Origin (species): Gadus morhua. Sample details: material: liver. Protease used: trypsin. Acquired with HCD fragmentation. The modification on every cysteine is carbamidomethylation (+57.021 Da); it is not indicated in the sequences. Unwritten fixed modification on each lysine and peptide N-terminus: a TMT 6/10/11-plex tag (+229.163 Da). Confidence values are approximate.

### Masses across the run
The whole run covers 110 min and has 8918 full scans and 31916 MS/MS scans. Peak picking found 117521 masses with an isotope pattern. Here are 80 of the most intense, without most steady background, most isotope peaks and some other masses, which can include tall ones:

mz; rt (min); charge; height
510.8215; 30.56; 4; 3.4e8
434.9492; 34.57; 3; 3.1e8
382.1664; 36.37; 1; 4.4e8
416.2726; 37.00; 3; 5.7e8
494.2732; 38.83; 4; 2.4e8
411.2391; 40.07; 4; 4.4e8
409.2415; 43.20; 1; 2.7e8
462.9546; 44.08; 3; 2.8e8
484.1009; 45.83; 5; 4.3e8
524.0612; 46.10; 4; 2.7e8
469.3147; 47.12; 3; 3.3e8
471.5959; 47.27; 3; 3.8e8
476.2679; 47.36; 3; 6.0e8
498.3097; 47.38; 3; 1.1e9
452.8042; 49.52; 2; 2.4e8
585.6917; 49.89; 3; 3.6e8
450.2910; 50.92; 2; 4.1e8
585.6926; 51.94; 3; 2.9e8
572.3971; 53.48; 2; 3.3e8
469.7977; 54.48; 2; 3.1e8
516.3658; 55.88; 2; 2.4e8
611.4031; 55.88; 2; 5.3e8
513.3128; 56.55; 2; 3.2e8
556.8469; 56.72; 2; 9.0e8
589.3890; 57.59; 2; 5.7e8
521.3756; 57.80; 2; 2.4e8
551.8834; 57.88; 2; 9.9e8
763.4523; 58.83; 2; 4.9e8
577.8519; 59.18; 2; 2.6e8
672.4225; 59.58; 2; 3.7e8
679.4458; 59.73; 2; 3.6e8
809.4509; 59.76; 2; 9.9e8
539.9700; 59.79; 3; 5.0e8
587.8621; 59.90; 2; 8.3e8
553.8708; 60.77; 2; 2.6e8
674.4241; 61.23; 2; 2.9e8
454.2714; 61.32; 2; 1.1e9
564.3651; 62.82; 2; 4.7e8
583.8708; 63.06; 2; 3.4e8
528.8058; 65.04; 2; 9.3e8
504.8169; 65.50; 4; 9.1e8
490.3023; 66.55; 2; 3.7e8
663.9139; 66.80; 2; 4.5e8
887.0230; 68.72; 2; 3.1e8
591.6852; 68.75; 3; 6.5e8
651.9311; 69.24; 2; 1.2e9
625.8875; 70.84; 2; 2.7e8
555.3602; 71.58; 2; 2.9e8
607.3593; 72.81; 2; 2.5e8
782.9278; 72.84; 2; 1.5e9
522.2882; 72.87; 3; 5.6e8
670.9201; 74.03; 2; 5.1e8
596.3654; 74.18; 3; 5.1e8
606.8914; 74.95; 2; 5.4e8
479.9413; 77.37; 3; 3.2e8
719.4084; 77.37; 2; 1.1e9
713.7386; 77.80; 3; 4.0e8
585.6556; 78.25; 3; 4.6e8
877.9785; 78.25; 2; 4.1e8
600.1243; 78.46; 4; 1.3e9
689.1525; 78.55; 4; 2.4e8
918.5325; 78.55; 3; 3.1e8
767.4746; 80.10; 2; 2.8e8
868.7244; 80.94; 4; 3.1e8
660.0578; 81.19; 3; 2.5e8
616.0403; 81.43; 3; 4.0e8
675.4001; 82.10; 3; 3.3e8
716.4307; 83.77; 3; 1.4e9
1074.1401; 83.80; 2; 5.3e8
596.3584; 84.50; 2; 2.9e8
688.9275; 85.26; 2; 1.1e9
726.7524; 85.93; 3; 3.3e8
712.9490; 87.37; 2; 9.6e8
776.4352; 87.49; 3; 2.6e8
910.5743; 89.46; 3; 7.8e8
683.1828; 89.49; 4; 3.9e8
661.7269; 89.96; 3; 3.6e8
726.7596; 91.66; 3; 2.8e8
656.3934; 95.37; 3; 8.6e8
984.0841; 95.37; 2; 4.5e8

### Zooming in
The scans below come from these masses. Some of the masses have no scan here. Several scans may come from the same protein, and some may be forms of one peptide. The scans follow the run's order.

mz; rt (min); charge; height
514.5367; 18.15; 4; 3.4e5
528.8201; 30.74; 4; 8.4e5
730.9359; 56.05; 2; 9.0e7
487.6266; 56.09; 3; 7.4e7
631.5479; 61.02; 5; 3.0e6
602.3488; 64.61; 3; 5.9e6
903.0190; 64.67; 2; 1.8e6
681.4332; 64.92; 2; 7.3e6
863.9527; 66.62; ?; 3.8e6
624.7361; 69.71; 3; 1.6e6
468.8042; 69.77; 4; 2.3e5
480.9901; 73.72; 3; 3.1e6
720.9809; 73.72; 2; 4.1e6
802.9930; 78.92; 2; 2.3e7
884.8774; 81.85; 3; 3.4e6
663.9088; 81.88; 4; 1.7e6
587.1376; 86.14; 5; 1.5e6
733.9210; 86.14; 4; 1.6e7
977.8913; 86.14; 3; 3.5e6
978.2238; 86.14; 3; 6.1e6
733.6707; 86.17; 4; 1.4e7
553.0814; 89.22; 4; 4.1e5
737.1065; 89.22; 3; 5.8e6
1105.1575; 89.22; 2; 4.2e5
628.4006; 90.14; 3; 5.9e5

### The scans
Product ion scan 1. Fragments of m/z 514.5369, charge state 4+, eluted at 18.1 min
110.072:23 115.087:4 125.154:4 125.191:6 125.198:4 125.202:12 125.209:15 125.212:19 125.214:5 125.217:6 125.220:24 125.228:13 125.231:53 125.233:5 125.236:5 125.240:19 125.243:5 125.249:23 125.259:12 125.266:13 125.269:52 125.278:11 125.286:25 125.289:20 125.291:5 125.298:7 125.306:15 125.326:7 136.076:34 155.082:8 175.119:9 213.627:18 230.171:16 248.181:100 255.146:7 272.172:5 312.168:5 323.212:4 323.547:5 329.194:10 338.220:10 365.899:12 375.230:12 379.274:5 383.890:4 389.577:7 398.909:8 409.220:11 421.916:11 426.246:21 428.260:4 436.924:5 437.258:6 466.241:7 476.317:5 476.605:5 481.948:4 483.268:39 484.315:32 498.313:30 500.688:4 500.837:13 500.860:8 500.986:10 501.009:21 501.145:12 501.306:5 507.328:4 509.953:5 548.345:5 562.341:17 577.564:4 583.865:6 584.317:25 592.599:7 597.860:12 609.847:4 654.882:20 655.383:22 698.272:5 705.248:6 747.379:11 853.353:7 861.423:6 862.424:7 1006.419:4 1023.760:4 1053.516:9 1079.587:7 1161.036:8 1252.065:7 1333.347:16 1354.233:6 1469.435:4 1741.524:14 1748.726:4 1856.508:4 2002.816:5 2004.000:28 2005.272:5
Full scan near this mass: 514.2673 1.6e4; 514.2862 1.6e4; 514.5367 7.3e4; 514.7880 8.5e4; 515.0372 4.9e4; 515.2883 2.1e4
Leading candidate: no peptide assigned

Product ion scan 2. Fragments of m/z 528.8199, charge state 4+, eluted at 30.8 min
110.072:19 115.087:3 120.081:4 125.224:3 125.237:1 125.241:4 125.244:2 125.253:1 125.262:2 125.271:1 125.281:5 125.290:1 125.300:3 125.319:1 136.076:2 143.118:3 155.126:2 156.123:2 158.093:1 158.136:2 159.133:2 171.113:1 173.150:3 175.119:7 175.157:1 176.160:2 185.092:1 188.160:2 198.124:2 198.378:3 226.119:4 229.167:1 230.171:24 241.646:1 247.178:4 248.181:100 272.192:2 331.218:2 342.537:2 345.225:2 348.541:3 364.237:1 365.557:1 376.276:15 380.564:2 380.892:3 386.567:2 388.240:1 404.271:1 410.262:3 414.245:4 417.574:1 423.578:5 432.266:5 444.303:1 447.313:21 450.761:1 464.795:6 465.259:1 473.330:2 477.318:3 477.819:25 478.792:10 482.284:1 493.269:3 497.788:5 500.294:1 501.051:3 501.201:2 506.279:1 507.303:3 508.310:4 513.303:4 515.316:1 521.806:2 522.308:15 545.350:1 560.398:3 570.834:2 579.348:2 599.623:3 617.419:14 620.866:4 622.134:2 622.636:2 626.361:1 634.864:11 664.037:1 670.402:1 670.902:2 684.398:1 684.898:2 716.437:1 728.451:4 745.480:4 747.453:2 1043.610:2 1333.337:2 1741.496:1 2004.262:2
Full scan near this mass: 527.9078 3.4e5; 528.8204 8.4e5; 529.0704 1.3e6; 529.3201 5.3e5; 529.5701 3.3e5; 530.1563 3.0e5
Leading candidate: KMTHSPQVQGIAK
Chance of being right: 99%
Protein: Phytanoyl-CoA dioxygenase domain-containing protein 1 (PHYHD1, A0A8C4ZLU3)
Peaks accounted for:
m/z 110.072: imm(H)
m/z 230.171: whole tag
m/z 272.192: y3-NH3^2
m/z 348.541: b5^3
m/z 376.276: y1
m/z 380.892: b6^3
m/z 410.262: b3^2
m/z 423.578: b7^3
m/z 447.313: y2
m/z 478.792: b4^2
m/z 513.303: b5-H2O^2
m/z 522.308: b5^2
m/z 560.398: y3
m/z 570.834: b6^2
m/z 617.419: y4
m/z 634.864: b7^2
m/z 684.398: b8^2
m/z 684.898: b8^2+i
m/z 728.451: y5-NH3
m/z 745.480: y5
m/z 1043.610: b5

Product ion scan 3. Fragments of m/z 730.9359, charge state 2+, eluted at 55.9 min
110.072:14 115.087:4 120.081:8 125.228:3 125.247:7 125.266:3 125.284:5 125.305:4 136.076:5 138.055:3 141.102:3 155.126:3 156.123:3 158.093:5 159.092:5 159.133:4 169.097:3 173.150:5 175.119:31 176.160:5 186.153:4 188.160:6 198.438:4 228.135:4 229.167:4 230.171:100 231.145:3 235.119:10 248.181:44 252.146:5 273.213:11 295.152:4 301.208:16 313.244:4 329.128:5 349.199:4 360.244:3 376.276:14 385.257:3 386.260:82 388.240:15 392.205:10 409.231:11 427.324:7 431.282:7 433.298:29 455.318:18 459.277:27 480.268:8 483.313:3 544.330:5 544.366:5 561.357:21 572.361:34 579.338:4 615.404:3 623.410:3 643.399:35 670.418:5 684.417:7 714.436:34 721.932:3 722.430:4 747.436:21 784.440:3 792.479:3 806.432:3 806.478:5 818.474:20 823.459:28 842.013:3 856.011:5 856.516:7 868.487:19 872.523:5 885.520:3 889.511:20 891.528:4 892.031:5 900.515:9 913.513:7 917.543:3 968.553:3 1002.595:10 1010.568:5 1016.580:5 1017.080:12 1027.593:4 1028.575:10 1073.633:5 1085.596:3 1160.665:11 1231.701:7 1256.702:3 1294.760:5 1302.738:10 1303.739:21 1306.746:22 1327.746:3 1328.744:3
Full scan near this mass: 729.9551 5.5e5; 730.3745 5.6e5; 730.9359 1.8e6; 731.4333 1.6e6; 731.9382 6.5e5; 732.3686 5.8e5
Leading candidate: ASALAAWQGK
Chance of being right: 99%
Protein: Fructose-bisphosphate aldolase (aldob, A0A8C5BGC0)
Peaks accounted for:
m/z 159.092: imm(W)
m/z 230.171: whole tag
m/z 273.213: a1
m/z 301.208: b1
m/z 360.244: a2
m/z 376.276: y1
m/z 388.240: b2
m/z 431.282: a3
m/z 433.298: y2
m/z 459.277: b3
m/z 544.330: y3-NH3
m/z 544.366: a4
m/z 561.357: y3
m/z 572.361: b4
m/z 615.404: a5
m/z 643.399: b5
m/z 714.436: b6
m/z 721.932: prec-H2O^2
m/z 722.430: prec-H2O^2+i
m/z 747.436: y4
m/z 818.474: y5
m/z 872.523: a7
m/z 889.511: y6
m/z 900.515: b7
m/z 1002.595: y7
m/z 1010.568: b8-H2O
m/z 1028.575: b8
m/z 1073.633: y8
m/z 1085.596: b9
m/z 1160.665: y9

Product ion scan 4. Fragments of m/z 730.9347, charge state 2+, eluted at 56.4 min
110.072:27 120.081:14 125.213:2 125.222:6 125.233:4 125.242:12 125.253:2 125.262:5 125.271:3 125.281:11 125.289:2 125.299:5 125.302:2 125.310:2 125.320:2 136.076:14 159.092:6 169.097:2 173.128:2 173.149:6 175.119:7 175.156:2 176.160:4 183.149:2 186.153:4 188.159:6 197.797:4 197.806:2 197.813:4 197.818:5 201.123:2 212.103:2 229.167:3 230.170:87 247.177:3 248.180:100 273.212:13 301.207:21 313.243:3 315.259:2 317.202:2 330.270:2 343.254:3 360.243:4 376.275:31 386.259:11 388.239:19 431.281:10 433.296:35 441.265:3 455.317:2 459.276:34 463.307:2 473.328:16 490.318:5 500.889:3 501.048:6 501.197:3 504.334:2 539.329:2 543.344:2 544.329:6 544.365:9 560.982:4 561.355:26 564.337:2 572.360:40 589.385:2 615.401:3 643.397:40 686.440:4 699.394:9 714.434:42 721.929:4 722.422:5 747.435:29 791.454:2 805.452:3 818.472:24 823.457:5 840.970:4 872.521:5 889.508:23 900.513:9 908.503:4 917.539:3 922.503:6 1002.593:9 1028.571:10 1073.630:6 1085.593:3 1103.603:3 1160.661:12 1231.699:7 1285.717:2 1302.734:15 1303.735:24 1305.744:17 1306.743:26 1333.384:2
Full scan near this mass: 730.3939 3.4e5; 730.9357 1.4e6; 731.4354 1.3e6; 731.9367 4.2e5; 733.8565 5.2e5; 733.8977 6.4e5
Same precursor as scan 3. Shared peaks include that scan's y2, y3, y4, y5, y6, y7, y8 and y9.
Leading candidate: ASALAAWQGK
Chance of being right: 99%
Protein: Fructose-bisphosphate aldolase (aldob, A0A8C5BGC0)
Peaks accounted for:
m/z 159.092: imm(W)
m/z 230.170: whole tag
m/z 273.212: a1
m/z 301.207: b1
m/z 360.243: a2
m/z 376.275: y1
m/z 388.239: b2
m/z 431.281: a3
m/z 433.296: y2
m/z 441.265: b3-H2O
m/z 459.276: b3
m/z 543.344: y3-H2O
m/z 544.329: y3-NH3
m/z 544.365: a4
m/z 561.355: y3
m/z 572.360: b4
m/z 615.401: a5
m/z 643.397: b5
m/z 686.440: a6
m/z 714.434: b6
m/z 721.929: prec-H2O^2
m/z 722.422: prec-NH3^2
m/z 747.435: y4
m/z 818.472: y5
m/z 872.521: a7
m/z 889.508: y6
m/z 900.513: b7
m/z 1002.593: y7
m/z 1028.571: b8
m/z 1073.630: y8
m/z 1085.593: b9
m/z 1160.661: y9

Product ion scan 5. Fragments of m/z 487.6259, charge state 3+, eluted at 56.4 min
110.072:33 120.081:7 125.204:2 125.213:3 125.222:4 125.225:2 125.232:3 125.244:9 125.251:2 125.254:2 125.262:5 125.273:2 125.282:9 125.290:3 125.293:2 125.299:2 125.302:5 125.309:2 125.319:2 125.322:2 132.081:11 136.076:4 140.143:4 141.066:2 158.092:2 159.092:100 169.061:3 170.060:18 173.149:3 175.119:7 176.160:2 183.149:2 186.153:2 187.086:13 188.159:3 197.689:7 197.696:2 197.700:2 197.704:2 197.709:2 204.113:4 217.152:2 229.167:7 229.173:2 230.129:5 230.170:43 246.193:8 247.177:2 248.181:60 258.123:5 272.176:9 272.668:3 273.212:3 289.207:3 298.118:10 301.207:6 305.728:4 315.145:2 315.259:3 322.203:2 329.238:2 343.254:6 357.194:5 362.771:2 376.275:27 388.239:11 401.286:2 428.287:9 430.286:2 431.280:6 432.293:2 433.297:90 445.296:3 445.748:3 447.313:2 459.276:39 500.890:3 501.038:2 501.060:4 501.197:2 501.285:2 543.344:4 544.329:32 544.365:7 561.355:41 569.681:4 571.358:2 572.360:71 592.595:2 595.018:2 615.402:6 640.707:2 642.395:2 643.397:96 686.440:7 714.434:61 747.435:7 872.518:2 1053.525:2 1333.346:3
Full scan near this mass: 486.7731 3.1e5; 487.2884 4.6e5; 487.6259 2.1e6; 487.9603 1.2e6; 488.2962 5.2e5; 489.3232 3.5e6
Same neutral mass as scan 4, at another charge and at about the same time. Recurring here: that scan's b3, b4, b5, b6, y1, y2, y3 and y4.
Leading candidate: ASALAAWQGK
Chance of being right: 99%
Protein: Fructose-bisphosphate aldolase (aldob, A0A8C5BGC0)
Peaks accounted for:
m/z 159.092: imm(W)
m/z 217.152: y2^2
m/z 230.129: int. AW-CO
m/z 230.170: whole tag
m/z 258.123: int. AW
m/z 272.668: y3-NH3^2
m/z 273.212: a1
m/z 301.207: b1
m/z 315.145: int. WQ
m/z 376.275: y1
m/z 388.239: b2
m/z 431.280: a3
m/z 433.297: y2
m/z 459.276: b3
m/z 543.344: y3-H2O
m/z 544.329: y3-NH3
m/z 544.365: a4
m/z 561.355: y3
m/z 572.360: b4
m/z 615.402: a5
m/z 643.397: b5
m/z 686.440: a6
m/z 714.434: b6
m/z 747.435: y4

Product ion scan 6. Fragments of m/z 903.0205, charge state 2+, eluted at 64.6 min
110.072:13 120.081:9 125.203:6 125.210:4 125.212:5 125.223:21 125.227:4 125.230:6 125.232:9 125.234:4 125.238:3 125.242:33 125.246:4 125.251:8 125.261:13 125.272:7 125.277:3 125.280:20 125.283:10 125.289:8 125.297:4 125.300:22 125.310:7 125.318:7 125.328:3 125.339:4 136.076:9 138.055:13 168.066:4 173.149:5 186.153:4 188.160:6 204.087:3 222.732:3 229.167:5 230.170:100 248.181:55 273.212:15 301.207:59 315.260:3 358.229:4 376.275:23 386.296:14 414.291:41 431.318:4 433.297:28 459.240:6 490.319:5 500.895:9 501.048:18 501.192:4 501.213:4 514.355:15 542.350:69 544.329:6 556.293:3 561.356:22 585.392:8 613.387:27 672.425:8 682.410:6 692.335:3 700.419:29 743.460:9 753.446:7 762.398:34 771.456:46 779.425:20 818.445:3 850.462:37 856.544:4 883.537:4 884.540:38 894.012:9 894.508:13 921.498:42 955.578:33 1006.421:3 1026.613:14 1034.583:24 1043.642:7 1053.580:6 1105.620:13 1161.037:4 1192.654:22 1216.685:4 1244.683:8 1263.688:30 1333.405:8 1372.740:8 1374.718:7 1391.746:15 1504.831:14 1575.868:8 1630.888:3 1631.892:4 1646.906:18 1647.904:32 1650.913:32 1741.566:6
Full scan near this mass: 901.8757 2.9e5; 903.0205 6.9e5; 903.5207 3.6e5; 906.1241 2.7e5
Relative to scan 3, this peptide measures about 344.17 Da heavier. Recurring here: scan 3's b1, y1, y2 and y3. Shifted by that mass: scan 3's b7 to 1244.683 (b10 here), b8 to 1372.740 (b11 here), y9 to 1504.831 (y12 here).
Leading candidate: ALQASALAAW[Dioxidation]QGK
Chance of being right: 90%
Protein: Fructose-bisphosphate aldolase (aldob, A0A8C5BGC0)
Peaks accounted for:
m/z 230.170: whole tag
m/z 273.212: a1
m/z 301.207: b1
m/z 376.275: y1
m/z 386.296: a2
m/z 414.291: b2
m/z 433.297: y2
m/z 514.355: a3
m/z 542.350: b3
m/z 544.329: y3-NH3
m/z 561.356: y3
m/z 585.392: a4
m/z 613.387: b4
m/z 672.425: a5
m/z 682.410: b5-H2O
m/z 700.419: b5
m/z 743.460: a6
m/z 753.446: b6-H2O
m/z 762.398: y4-NH3
m/z 771.456: b6
m/z 779.425: y4
m/z 850.462: y5
m/z 856.544: a7
m/z 884.540: b7
m/z 894.012: prec-H2O^2
m/z 894.508: prec-NH3^2
m/z 921.498: y6
m/z 955.578: b8
m/z 1026.613: b9
m/z 1034.583: y7
m/z 1105.620: y8
m/z 1192.654: y9
m/z 1216.685: a10
m/z 1244.683: b10
m/z 1263.688: y10
m/z 1372.740: b11
m/z 1374.718: y11-NH3
m/z 1391.746: y11
m/z 1504.831: y12

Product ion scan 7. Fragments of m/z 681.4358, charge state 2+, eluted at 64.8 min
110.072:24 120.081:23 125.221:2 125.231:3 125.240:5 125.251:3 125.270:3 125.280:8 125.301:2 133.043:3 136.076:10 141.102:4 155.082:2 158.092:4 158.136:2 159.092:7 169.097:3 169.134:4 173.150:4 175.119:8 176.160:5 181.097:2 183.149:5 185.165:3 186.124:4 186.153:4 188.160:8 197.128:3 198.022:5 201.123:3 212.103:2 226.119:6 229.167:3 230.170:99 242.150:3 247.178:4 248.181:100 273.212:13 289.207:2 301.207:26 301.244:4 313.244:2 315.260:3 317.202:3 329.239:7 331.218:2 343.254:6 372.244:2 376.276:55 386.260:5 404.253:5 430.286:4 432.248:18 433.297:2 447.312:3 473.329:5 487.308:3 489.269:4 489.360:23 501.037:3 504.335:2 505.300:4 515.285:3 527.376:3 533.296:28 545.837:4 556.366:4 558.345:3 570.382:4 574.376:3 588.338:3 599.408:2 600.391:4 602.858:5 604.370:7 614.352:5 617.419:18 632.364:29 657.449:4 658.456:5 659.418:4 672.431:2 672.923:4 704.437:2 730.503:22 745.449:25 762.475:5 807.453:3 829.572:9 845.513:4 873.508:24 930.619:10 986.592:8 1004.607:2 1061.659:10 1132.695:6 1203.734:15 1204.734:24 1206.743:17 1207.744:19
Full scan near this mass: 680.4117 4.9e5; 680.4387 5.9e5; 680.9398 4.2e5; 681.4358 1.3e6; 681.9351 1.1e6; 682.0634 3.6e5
Leading candidate: AMTVLQLK
Chance of being right: 99%
Protein: Ubiquitin-like domain-containing protein (A0A8C5AW29)
Peaks accounted for:
m/z 230.170: whole tag
m/z 273.212: a1
m/z 301.207: b1
m/z 376.276: y1
m/z 404.253: a2
m/z 432.248: b2
m/z 489.360: y2
m/z 505.300: a3
m/z 515.285: b3-H2O
m/z 533.296: b3
m/z 599.408: y3-H2O
m/z 600.391: y3-NH3
m/z 604.370: a4
m/z 614.352: b4-H2O
m/z 617.419: y3
m/z 632.364: b4
m/z 672.431: prec-H2O^2
m/z 672.923: prec-NH3^2
m/z 730.503: y4
m/z 745.449: b5
m/z 829.572: y5
m/z 845.513: a6
m/z 873.508: b6
m/z 930.619: y6
m/z 986.592: b7
m/z 1061.659: y7

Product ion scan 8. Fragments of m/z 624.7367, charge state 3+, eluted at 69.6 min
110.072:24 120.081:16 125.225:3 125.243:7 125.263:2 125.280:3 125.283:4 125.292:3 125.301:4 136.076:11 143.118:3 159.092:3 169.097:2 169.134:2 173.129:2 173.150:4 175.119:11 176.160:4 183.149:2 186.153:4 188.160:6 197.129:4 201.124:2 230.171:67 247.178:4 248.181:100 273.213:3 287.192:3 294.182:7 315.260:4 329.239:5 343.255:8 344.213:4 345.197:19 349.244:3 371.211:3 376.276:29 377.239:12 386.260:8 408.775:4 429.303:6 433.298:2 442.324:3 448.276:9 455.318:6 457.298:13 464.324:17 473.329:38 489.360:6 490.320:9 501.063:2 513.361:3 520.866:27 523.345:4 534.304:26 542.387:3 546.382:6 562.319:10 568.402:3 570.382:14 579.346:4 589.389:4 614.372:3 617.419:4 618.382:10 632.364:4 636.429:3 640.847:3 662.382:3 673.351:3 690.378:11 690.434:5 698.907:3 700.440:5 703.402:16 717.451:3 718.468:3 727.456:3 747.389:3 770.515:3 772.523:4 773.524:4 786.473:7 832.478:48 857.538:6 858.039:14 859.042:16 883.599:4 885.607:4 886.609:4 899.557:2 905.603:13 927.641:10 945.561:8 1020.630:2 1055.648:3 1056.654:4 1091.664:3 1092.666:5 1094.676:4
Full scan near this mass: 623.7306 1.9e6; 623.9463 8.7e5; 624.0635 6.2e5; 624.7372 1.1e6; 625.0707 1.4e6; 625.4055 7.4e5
Leading candidate: GGLLFDLPKPK
Chance of being right: 99%
Protein: Proline rich mitotic checkpoint control factor (PRCC, A0A8C4ZN23)
Peaks accounted for:
m/z 120.081: imm(F)
m/z 230.171: whole tag
m/z 287.192: b1
m/z 344.213: b2
m/z 376.276: y1
m/z 429.303: a3
m/z 455.318: y2-H2O
m/z 457.298: b3
m/z 464.324: y4^2
m/z 473.329: y2
m/z 520.866: y5^2
m/z 542.387: a4
m/z 568.402: int. LPK
m/z 570.382: b4
m/z 700.440: b9^2
m/z 717.451: b5
m/z 832.478: b6
m/z 927.641: y4
m/z 945.561: b7

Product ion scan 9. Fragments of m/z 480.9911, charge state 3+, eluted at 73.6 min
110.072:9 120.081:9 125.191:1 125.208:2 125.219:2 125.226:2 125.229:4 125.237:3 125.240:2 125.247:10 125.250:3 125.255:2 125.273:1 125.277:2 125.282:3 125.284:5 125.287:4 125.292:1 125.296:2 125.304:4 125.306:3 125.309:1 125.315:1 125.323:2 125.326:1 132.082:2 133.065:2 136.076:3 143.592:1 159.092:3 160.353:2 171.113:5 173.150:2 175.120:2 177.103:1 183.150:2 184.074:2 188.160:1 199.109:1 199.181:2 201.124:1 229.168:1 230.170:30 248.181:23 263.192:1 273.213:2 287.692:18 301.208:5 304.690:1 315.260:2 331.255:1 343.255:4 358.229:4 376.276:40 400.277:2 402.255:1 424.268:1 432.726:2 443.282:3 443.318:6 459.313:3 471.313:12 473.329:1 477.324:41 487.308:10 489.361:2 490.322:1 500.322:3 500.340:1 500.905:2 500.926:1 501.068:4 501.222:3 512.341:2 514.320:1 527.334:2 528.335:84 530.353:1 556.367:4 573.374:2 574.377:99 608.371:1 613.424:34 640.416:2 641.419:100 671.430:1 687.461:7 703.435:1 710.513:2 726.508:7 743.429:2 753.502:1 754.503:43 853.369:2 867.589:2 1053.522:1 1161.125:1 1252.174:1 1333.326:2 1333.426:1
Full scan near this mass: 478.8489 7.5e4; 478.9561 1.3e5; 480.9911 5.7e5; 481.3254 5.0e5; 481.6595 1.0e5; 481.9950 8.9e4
Leading candidate: AGLGILLPTK
Chance of being right: 99%
Protein: Cytochrome P450 family 7 subfamily B member 1 (CYP7B1, A0A8C5A1Z7)
Peaks accounted for:
m/z 171.113: int. GL
m/z 199.109: int. PT
m/z 230.170: whole tag
m/z 273.213: a1
m/z 287.692: y3^2
m/z 301.208: b1
m/z 358.229: b2
m/z 376.276: y1
m/z 443.318: a3
m/z 459.313: y2-H2O
m/z 471.313: b3
m/z 477.324: y2
m/z 500.340: a4
m/z 528.335: b4
m/z 556.367: y3-H2O
m/z 574.377: y3
m/z 613.424: a5
m/z 641.419: b5
m/z 687.461: y4
m/z 726.508: a6
m/z 754.503: b6
m/z 867.589: b7

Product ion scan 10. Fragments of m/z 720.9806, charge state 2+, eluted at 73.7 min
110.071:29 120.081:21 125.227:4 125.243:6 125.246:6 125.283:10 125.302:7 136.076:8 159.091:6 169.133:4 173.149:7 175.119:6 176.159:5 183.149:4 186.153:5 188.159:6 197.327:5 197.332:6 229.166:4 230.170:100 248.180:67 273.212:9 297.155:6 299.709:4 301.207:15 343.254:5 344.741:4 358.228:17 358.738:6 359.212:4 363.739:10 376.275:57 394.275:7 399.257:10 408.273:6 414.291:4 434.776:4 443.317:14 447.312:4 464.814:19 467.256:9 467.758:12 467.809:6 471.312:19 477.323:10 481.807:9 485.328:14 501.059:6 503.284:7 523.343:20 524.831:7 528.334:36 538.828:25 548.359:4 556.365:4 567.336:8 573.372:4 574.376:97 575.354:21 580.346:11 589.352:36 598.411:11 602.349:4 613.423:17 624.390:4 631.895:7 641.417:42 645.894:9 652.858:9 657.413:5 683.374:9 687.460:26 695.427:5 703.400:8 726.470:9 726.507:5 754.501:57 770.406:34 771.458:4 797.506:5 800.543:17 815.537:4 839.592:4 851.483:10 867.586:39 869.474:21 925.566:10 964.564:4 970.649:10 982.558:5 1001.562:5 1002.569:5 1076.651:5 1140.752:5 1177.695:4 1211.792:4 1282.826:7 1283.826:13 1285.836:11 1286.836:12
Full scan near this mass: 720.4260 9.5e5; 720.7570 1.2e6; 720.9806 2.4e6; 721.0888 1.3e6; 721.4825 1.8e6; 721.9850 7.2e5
Same neutral mass as scan 9, in a different charge state and at about the same time. Shared peaks include that scan's b4, b5, b6, b7, y1, y2, y3 and y4.
Leading candidate: AGLGILLPTK
Chance of being right: 99%
Protein: Cytochrome P450 family 7 subfamily B member 1 (CYP7B1, A0A8C5A1Z7)
Peaks accounted for:
m/z 230.170: whole tag
m/z 273.212: a1
m/z 301.207: b1
m/z 358.228: b2
m/z 376.275: y1
m/z 443.317: a3
m/z 471.312: b3
m/z 477.323: y2
m/z 528.334: b4
m/z 556.365: y3-H2O
m/z 574.376: y3
m/z 613.423: a5
m/z 641.417: b5
m/z 687.460: y4
m/z 726.507: a6
m/z 754.501: b6
m/z 800.543: y5
m/z 839.592: a7
m/z 867.586: b7
m/z 970.649: y7
m/z 1140.752: y9
Further peaks fit a co-eluting peptide: EKVFNTIVSCFK (3+), giving y2 523.343, y3 683.374, y4 770.406, b3 815.537, y5 869.474, y6 982.558, b5 1076.651, b6 1177.695

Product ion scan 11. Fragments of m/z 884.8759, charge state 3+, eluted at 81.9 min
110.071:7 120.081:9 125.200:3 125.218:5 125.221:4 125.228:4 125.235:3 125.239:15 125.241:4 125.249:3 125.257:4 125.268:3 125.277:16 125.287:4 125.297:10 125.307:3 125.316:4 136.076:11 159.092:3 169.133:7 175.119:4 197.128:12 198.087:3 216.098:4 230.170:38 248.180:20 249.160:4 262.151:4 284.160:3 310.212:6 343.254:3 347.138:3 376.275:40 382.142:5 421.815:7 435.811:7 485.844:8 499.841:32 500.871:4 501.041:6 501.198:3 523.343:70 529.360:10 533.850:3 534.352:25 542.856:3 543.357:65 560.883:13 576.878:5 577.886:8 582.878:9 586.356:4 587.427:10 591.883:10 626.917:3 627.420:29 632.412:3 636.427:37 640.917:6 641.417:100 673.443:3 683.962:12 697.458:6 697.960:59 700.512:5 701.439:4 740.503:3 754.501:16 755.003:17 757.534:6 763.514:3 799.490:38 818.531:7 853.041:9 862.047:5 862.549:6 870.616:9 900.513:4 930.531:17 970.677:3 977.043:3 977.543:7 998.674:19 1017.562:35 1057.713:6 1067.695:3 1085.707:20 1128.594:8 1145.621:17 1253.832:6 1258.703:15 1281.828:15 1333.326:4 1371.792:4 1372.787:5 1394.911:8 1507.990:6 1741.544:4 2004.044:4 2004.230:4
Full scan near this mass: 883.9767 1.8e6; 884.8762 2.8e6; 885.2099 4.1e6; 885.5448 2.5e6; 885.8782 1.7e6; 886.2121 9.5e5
Leading candidate: KLGLQSPVILQSMYIFK
Chance of being right: 99%
Protein: Phytanoyl-CoA dioxygenase domain-containing protein 1 (PHYHD1, A0A8C4ZLU3)
Peaks accounted for:
m/z 120.081: imm(F)
m/z 136.076: imm(Y)
m/z 169.133: int. PV-CO
m/z 197.128: int. PV
m/z 198.087: int. QS-H2O
m/z 216.098: int. QS
m/z 230.170: whole tag
m/z 284.160: int. SPV
m/z 310.212: int. PVI
m/z 347.138: int. QSM
m/z 376.275: y1
m/z 382.142: int. SMY
m/z 435.811: b4^2
m/z 499.841: b5^2
m/z 523.343: y2
m/z 534.352: b6-H2O^2
m/z 543.357: b6^2
m/z 582.878: b7-H2O^2
m/z 587.427: b1
m/z 591.883: b7^2
m/z 632.412: b8-H2O^2
m/z 636.427: y3
m/z 641.417: b8^2
m/z 697.960: b9^2
m/z 700.512: b2
m/z 740.503: b3-NH3
m/z 754.501: b10^2
m/z 755.003: b10^2+i
m/z 757.534: b3
m/z 799.490: y4
m/z 818.531: b11^2
m/z 853.041: b12-H2O^2
m/z 862.047: b12^2
m/z 862.549: b12^2+i
m/z 870.616: b4
m/z 930.531: y5
m/z 970.677: a5
m/z 998.674: b5
m/z 1017.562: y6
m/z 1057.713: a6
m/z 1067.695: b6-H2O
m/z 1085.707: b6
m/z 1128.594: y7-NH3
m/z 1145.621: y7
m/z 1253.832: a8
m/z 1258.703: y8
m/z 1281.828: b8
m/z 1371.792: y9
m/z 1372.787: y9+i
m/z 1394.911: b9
m/z 1507.990: b10

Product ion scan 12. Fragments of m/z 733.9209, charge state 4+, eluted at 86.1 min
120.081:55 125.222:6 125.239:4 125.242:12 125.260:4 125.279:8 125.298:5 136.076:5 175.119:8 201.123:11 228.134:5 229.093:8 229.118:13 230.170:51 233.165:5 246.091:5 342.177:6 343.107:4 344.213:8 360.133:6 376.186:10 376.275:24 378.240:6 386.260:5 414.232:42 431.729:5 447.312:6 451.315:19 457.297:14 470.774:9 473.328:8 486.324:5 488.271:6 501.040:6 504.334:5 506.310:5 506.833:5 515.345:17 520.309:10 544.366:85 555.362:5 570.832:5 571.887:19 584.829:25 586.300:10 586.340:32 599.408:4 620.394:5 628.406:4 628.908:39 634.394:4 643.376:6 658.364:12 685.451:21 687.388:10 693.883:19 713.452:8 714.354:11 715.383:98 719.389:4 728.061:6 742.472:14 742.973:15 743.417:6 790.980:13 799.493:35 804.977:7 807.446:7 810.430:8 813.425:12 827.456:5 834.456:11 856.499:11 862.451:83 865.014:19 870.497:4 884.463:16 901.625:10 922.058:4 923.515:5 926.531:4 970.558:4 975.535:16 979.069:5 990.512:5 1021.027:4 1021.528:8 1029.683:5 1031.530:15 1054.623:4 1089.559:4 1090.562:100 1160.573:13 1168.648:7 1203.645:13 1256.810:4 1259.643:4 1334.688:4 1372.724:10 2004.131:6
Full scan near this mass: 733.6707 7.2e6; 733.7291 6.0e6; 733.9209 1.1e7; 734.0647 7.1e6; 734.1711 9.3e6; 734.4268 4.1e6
Leading candidate: NLEEFIDIMNNLNLQKPAK with an M+1 precursor
Chance of being right: 99%
Protein: Persulfide dioxygenase ETHE1, mitochondrial (ethe1, A0A8C5CH08)
Peaks accounted for:
m/z 120.081: imm(F)
m/z 201.123: int. ID-CO
m/z 228.134: int. NL
m/z 229.093: int. NN
m/z 229.118: int. ID
m/z 230.170: whole tag
m/z 246.091: int. MN
m/z 342.177: int. NNL
m/z 344.213: b1
m/z 360.133: int. MNN
m/z 376.186: int. FID
m/z 376.275: y1
m/z 447.312: y2
m/z 451.315: y4^2
m/z 457.297: b2
m/z 486.324: int. QK
m/z 506.833: y5-NH3^2
m/z 515.345: y5^2
m/z 544.366: y3
m/z 571.887: y6^2
m/z 586.340: b3
m/z 599.408: int. LQK
m/z 620.394: y7-NH3^2
m/z 628.908: y7^2
m/z 685.451: y8^2
m/z 687.388: a4
m/z 713.452: int. NLQK
m/z 715.383: b4
m/z 742.472: y9^2
m/z 742.973: y9^2+i
m/z 790.980: y10-NH3^2
m/z 799.493: y10^2
m/z 834.456: a5
m/z 856.499: y11-NH3^2
m/z 862.451: b5
m/z 865.014: y11^2
m/z 901.625: y4
m/z 970.558: y13-NH3^2
m/z 975.535: b6
m/z 979.069: y13^2
m/z 1029.683: y5
m/z 1090.562: b7
m/z 1203.645: b8
m/z 1256.810: y7
m/z 1334.688: b9

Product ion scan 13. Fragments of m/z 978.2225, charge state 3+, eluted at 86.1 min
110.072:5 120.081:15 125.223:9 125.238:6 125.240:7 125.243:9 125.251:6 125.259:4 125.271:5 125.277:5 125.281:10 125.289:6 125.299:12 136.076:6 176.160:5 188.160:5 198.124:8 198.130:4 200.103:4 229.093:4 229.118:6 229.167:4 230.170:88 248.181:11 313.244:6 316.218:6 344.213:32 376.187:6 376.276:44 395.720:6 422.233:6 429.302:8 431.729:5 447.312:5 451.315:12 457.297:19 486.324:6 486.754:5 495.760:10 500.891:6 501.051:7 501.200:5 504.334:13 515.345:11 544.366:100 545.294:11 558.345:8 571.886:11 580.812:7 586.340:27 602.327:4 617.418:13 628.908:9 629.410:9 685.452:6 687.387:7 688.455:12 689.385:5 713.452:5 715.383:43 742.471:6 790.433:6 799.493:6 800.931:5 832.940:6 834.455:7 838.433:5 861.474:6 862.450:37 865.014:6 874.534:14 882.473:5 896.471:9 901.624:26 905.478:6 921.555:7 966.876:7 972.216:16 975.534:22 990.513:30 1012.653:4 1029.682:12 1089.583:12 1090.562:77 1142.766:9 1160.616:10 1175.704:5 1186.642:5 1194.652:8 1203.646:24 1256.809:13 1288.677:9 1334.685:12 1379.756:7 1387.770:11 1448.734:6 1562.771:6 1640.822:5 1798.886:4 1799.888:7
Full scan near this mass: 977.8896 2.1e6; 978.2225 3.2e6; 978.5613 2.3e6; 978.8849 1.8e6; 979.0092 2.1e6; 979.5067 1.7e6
Leading candidate: NLEEFIDIMNNLNLQKPAK with an M+1 precursor
Chance of being right: 99%
Protein: Persulfide dioxygenase ETHE1, mitochondrial (ethe1, A0A8C5CH08)
Peaks accounted for:
m/z 120.081: imm(F)
m/z 229.093: int. NN
m/z 229.118: int. ID
m/z 230.170: whole tag
m/z 316.218: a1
m/z 344.213: b1
m/z 376.187: int. FID
m/z 376.276: y1
m/z 429.302: a2
m/z 447.312: y2
m/z 451.315: y4^2
m/z 457.297: b2
m/z 486.324: int. QK
m/z 515.345: y5^2
m/z 544.366: y3
m/z 558.345: a3
m/z 571.886: y6^2
m/z 586.340: b3
m/z 628.908: y7^2
m/z 629.410: y7^2+i
m/z 685.452: y8^2
m/z 687.387: a4
m/z 713.452: int. NLQK
m/z 715.383: b4
m/z 742.471: y9^2
m/z 799.493: y10^2
m/z 834.455: a5
m/z 862.450: b5
m/z 865.014: y11^2
m/z 901.624: y4
m/z 921.555: y12^2
m/z 972.216: prec-NH3^3
m/z 975.534: b6
m/z 1012.653: y5-NH3
m/z 1029.682: y5
m/z 1090.562: b7
m/z 1142.766: y6
m/z 1194.652: b16^2
m/z 1203.646: b8
m/z 1256.809: y7
m/z 1334.685: b9
m/z 1448.734: b10
m/z 1562.771: b11

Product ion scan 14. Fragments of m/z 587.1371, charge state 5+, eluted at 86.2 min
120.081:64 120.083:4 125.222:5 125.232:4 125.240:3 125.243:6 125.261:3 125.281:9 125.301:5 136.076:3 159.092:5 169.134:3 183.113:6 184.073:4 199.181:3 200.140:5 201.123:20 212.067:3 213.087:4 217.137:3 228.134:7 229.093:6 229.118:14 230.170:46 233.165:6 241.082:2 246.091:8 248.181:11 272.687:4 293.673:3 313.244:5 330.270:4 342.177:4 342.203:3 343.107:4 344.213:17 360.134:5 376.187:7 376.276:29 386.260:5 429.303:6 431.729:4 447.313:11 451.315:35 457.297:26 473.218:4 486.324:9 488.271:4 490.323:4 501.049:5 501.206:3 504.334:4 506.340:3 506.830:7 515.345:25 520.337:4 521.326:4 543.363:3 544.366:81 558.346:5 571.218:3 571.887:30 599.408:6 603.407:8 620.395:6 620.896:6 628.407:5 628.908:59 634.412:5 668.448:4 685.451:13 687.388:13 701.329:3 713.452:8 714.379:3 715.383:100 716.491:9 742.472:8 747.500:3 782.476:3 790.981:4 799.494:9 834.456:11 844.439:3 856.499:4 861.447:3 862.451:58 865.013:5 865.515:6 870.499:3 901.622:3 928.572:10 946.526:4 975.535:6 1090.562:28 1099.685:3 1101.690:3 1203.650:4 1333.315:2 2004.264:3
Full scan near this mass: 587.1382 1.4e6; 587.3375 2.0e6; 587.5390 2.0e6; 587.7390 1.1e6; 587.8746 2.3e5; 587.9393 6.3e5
Leading candidate: NLEEFIDIMNNLNLQKPAK
Chance of being right: 99%
Protein: Persulfide dioxygenase ETHE1, mitochondrial (ethe1, A0A8C5CH08)
Peaks accounted for:
m/z 120.081: imm(F)
m/z 200.140: int. NL-CO
m/z 201.123: int. ID-CO
m/z 228.134: int. NL
m/z 229.093: int. NN
m/z 229.118: int. ID
m/z 230.170: whole tag
m/z 246.091: int. MN
m/z 272.687: y3^2
m/z 342.177: int. NNL
m/z 342.203: int. IDI
m/z 344.213: b1
m/z 360.134: int. MNN
m/z 376.187: int. FID
m/z 376.276: y1
m/z 429.303: a2
m/z 447.313: y2
m/z 451.315: y4^2
m/z 457.297: b2
m/z 473.218: int. IMNN
m/z 486.324: int. QK
m/z 506.830: y5-NH3^2
m/z 515.345: y5^2
m/z 544.366: y3
m/z 558.346: a3
m/z 571.887: y6^2
m/z 599.408: int. LQK
m/z 620.395: y7-NH3^2
m/z 620.896: y7-NH3^2+i
m/z 628.908: y7^2
m/z 685.451: y8^2
m/z 687.388: a4
m/z 713.452: int. NLQK
m/z 715.383: b4
m/z 742.472: y9^2
m/z 790.981: y10-NH3^2
m/z 799.494: y10^2
m/z 834.456: a5
m/z 844.439: b5-H2O
m/z 856.499: y11-NH3^2
m/z 862.451: b5
m/z 865.013: y11^2
m/z 865.515: y11^2+i
m/z 901.622: y4
m/z 975.535: b6
m/z 1090.562: b7
m/z 1203.650: b8

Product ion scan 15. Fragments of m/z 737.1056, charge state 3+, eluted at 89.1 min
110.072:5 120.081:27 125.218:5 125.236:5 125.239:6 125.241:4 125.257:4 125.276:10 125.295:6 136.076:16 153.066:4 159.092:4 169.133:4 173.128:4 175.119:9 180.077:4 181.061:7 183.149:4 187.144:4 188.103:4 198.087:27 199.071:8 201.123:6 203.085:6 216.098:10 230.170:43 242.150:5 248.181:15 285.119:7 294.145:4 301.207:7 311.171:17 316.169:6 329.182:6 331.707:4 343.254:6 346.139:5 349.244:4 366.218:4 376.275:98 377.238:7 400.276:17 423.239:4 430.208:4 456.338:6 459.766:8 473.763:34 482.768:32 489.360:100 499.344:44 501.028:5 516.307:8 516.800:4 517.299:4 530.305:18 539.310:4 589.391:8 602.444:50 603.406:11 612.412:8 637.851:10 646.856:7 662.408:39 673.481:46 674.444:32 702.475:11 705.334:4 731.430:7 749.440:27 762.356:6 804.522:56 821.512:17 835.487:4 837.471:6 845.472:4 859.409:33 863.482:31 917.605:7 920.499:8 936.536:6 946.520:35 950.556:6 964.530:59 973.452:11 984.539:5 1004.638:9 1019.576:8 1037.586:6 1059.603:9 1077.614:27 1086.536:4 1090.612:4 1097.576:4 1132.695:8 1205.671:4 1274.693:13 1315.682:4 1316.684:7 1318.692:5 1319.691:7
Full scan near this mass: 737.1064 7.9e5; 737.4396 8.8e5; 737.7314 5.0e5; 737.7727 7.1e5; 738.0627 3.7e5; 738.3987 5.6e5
Leading candidate: AVVYSNTIQSIMAIIK
Chance of being right: 99%
Protein: a variant or close relative of Guanine nucleotide-binding protein G(i) subunit alpha-1 (A0A8C5F7B1)
Peaks accounted for:
m/z 136.076: imm(Y)
m/z 173.128: int. SI-CO
m/z 188.103: int. NT-CO
m/z 198.087: int. NT-H2O
m/z 201.123: int. SI
m/z 203.085: int. MA
m/z 216.098: int. NT
m/z 230.170: whole tag
m/z 242.150: int. IQ
m/z 301.207: b1
m/z 311.171: int. NTI-H2O
m/z 316.169: int. IMA
m/z 329.182: int. NTI
m/z 376.275: y1
m/z 400.276: b2
m/z 489.360: y2
m/z 499.344: b3
m/z 602.444: y3
m/z 662.408: b4
m/z 673.481: y4
m/z 731.430: prec-NH3^3
m/z 749.440: b5
m/z 804.522: y5
m/z 835.487: a6
m/z 845.472: b6-H2O
m/z 863.482: b6
m/z 917.605: y6
m/z 936.536: a7
m/z 946.520: b7-H2O
m/z 964.530: b7
m/z 1004.638: y7
m/z 1059.603: b8-H2O
m/z 1077.614: b8
m/z 1132.695: y8
m/z 1205.671: b9
m/z 1274.693: b10-H2O

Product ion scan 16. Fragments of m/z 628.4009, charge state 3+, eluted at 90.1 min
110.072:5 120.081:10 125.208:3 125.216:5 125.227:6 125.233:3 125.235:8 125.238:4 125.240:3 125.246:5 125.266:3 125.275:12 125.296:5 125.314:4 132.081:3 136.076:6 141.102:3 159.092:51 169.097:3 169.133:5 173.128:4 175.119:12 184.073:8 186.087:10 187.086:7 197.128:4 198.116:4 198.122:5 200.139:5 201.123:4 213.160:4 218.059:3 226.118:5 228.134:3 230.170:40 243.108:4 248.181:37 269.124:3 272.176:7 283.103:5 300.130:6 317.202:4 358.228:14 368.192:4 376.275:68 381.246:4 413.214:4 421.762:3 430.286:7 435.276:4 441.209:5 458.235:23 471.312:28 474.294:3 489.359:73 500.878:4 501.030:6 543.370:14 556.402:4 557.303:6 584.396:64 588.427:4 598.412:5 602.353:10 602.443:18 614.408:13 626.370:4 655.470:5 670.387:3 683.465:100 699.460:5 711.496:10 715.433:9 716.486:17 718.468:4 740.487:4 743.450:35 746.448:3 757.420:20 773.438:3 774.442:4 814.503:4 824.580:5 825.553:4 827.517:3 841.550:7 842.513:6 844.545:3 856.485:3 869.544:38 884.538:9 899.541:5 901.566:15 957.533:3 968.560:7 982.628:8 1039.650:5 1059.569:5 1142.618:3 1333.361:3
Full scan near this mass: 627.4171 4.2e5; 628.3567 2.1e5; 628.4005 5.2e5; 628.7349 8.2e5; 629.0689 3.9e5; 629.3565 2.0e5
Leading candidate: QLLVWIGQNLLK
Chance of being right: 99%
Protein: Ubiquitin-related modifier 1 (urm1, A0A8C5FUC5)
Peaks accounted for:
m/z 159.092: imm(W)
m/z 186.087: int. GQ
m/z 200.139: int. NL-CO
m/z 213.160: int. LV
m/z 228.134: int. NL
m/z 230.170: whole tag
m/z 243.108: int. QN
m/z 300.130: int. GQN
m/z 358.228: b1
m/z 376.275: y1
m/z 413.214: int. IGQN
m/z 471.312: b2
m/z 489.359: y2
m/z 556.402: a3
m/z 584.396: b3
m/z 602.443: y3
m/z 655.470: a4
m/z 683.465: b4
m/z 699.460: y4-NH3
m/z 716.486: y4
m/z 827.517: y5-NH3
m/z 841.550: a5
m/z 844.545: y5
m/z 869.544: b5
m/z 884.538: y6-NH3
m/z 901.566: y6
m/z 982.628: b6
m/z 1039.650: b7

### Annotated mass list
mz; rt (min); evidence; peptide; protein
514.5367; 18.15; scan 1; unknown; -
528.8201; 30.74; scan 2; KMTHSPQVQGIAK; PHYHD1
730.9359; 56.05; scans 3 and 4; ASALAAWQGK; aldob
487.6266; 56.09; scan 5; ASALAAWQGK; aldob
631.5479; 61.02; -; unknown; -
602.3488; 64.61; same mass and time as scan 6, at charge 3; ALQASALAAW[Dioxidation]QGK; aldob
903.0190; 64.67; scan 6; ALQASALAAW[Dioxidation]QGK; aldob
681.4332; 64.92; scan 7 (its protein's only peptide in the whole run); AMTVLQLK; Ubiquitin-like domain-containing protein (A0A8C5AW29) (rests on one peptide)
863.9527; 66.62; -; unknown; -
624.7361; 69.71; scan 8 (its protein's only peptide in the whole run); GGLLFDLPKPK; PRCC (rests on one peptide)
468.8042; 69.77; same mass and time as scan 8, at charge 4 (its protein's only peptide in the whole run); GGLLFDLPKPK; PRCC (rests on one peptide)
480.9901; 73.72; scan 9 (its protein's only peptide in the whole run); AGLGILLPTK; CYP7B1 (rests on one peptide)
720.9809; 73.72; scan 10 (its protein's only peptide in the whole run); AGLGILLPTK; CYP7B1 (rests on one peptide)
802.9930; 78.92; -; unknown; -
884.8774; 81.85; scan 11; KLGLQSPVILQSMYIFK; PHYHD1
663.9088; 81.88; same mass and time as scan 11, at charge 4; KLGLQSPVILQSMYIFK; PHYHD1
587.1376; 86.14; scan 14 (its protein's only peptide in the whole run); NLEEFIDIMNNLNLQKPAK; ethe1 (rests on one peptide)
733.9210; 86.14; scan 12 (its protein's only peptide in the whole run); NLEEFIDIMNNLNLQKPAK with an M+1 precursor; ethe1 (rests on one peptide)
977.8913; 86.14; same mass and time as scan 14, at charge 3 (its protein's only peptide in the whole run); NLEEFIDIMNNLNLQKPAK; ethe1 (rests on one peptide)
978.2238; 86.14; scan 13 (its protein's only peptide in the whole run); NLEEFIDIMNNLNLQKPAK with an M+1 precursor; ethe1 (rests on one peptide)
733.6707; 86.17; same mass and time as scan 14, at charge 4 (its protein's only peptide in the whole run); NLEEFIDIMNNLNLQKPAK; ethe1 (rests on one peptide)
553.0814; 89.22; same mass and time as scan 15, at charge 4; AVVYSNTIQSIMAIIK; a variant or close relative of Guanine nucleotide-binding protein G(i) subunit alpha-1 (A0A8C5F7B1)
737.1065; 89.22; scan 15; AVVYSNTIQSIMAIIK; a variant or close relative of Guanine nucleotide-binding protein G(i) subunit alpha-1 (A0A8C5F7B1)
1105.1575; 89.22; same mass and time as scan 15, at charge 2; AVVYSNTIQSIMAIIK; a variant or close relative of Guanine nucleotide-binding protein G(i) subunit alpha-1 (A0A8C5F7B1)
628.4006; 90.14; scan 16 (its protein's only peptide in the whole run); QLLVWIGQNLLK; urm1 (rests on one peptide)

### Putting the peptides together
- Scans 2 and 11: 2 peptides of Phytanoyl-CoA dioxygenase domain-containing protein 1 (PHYHD1, A0A8C4ZLU3). These scans cover residues 115-144 of its 290 residues.
- Scans 3, 4, 5 and 6: 2 peptides of Fructose-bisphosphate aldolase (aldob, A0A8C5BGC0). These scans cover residues 373-385 of its 432 residues.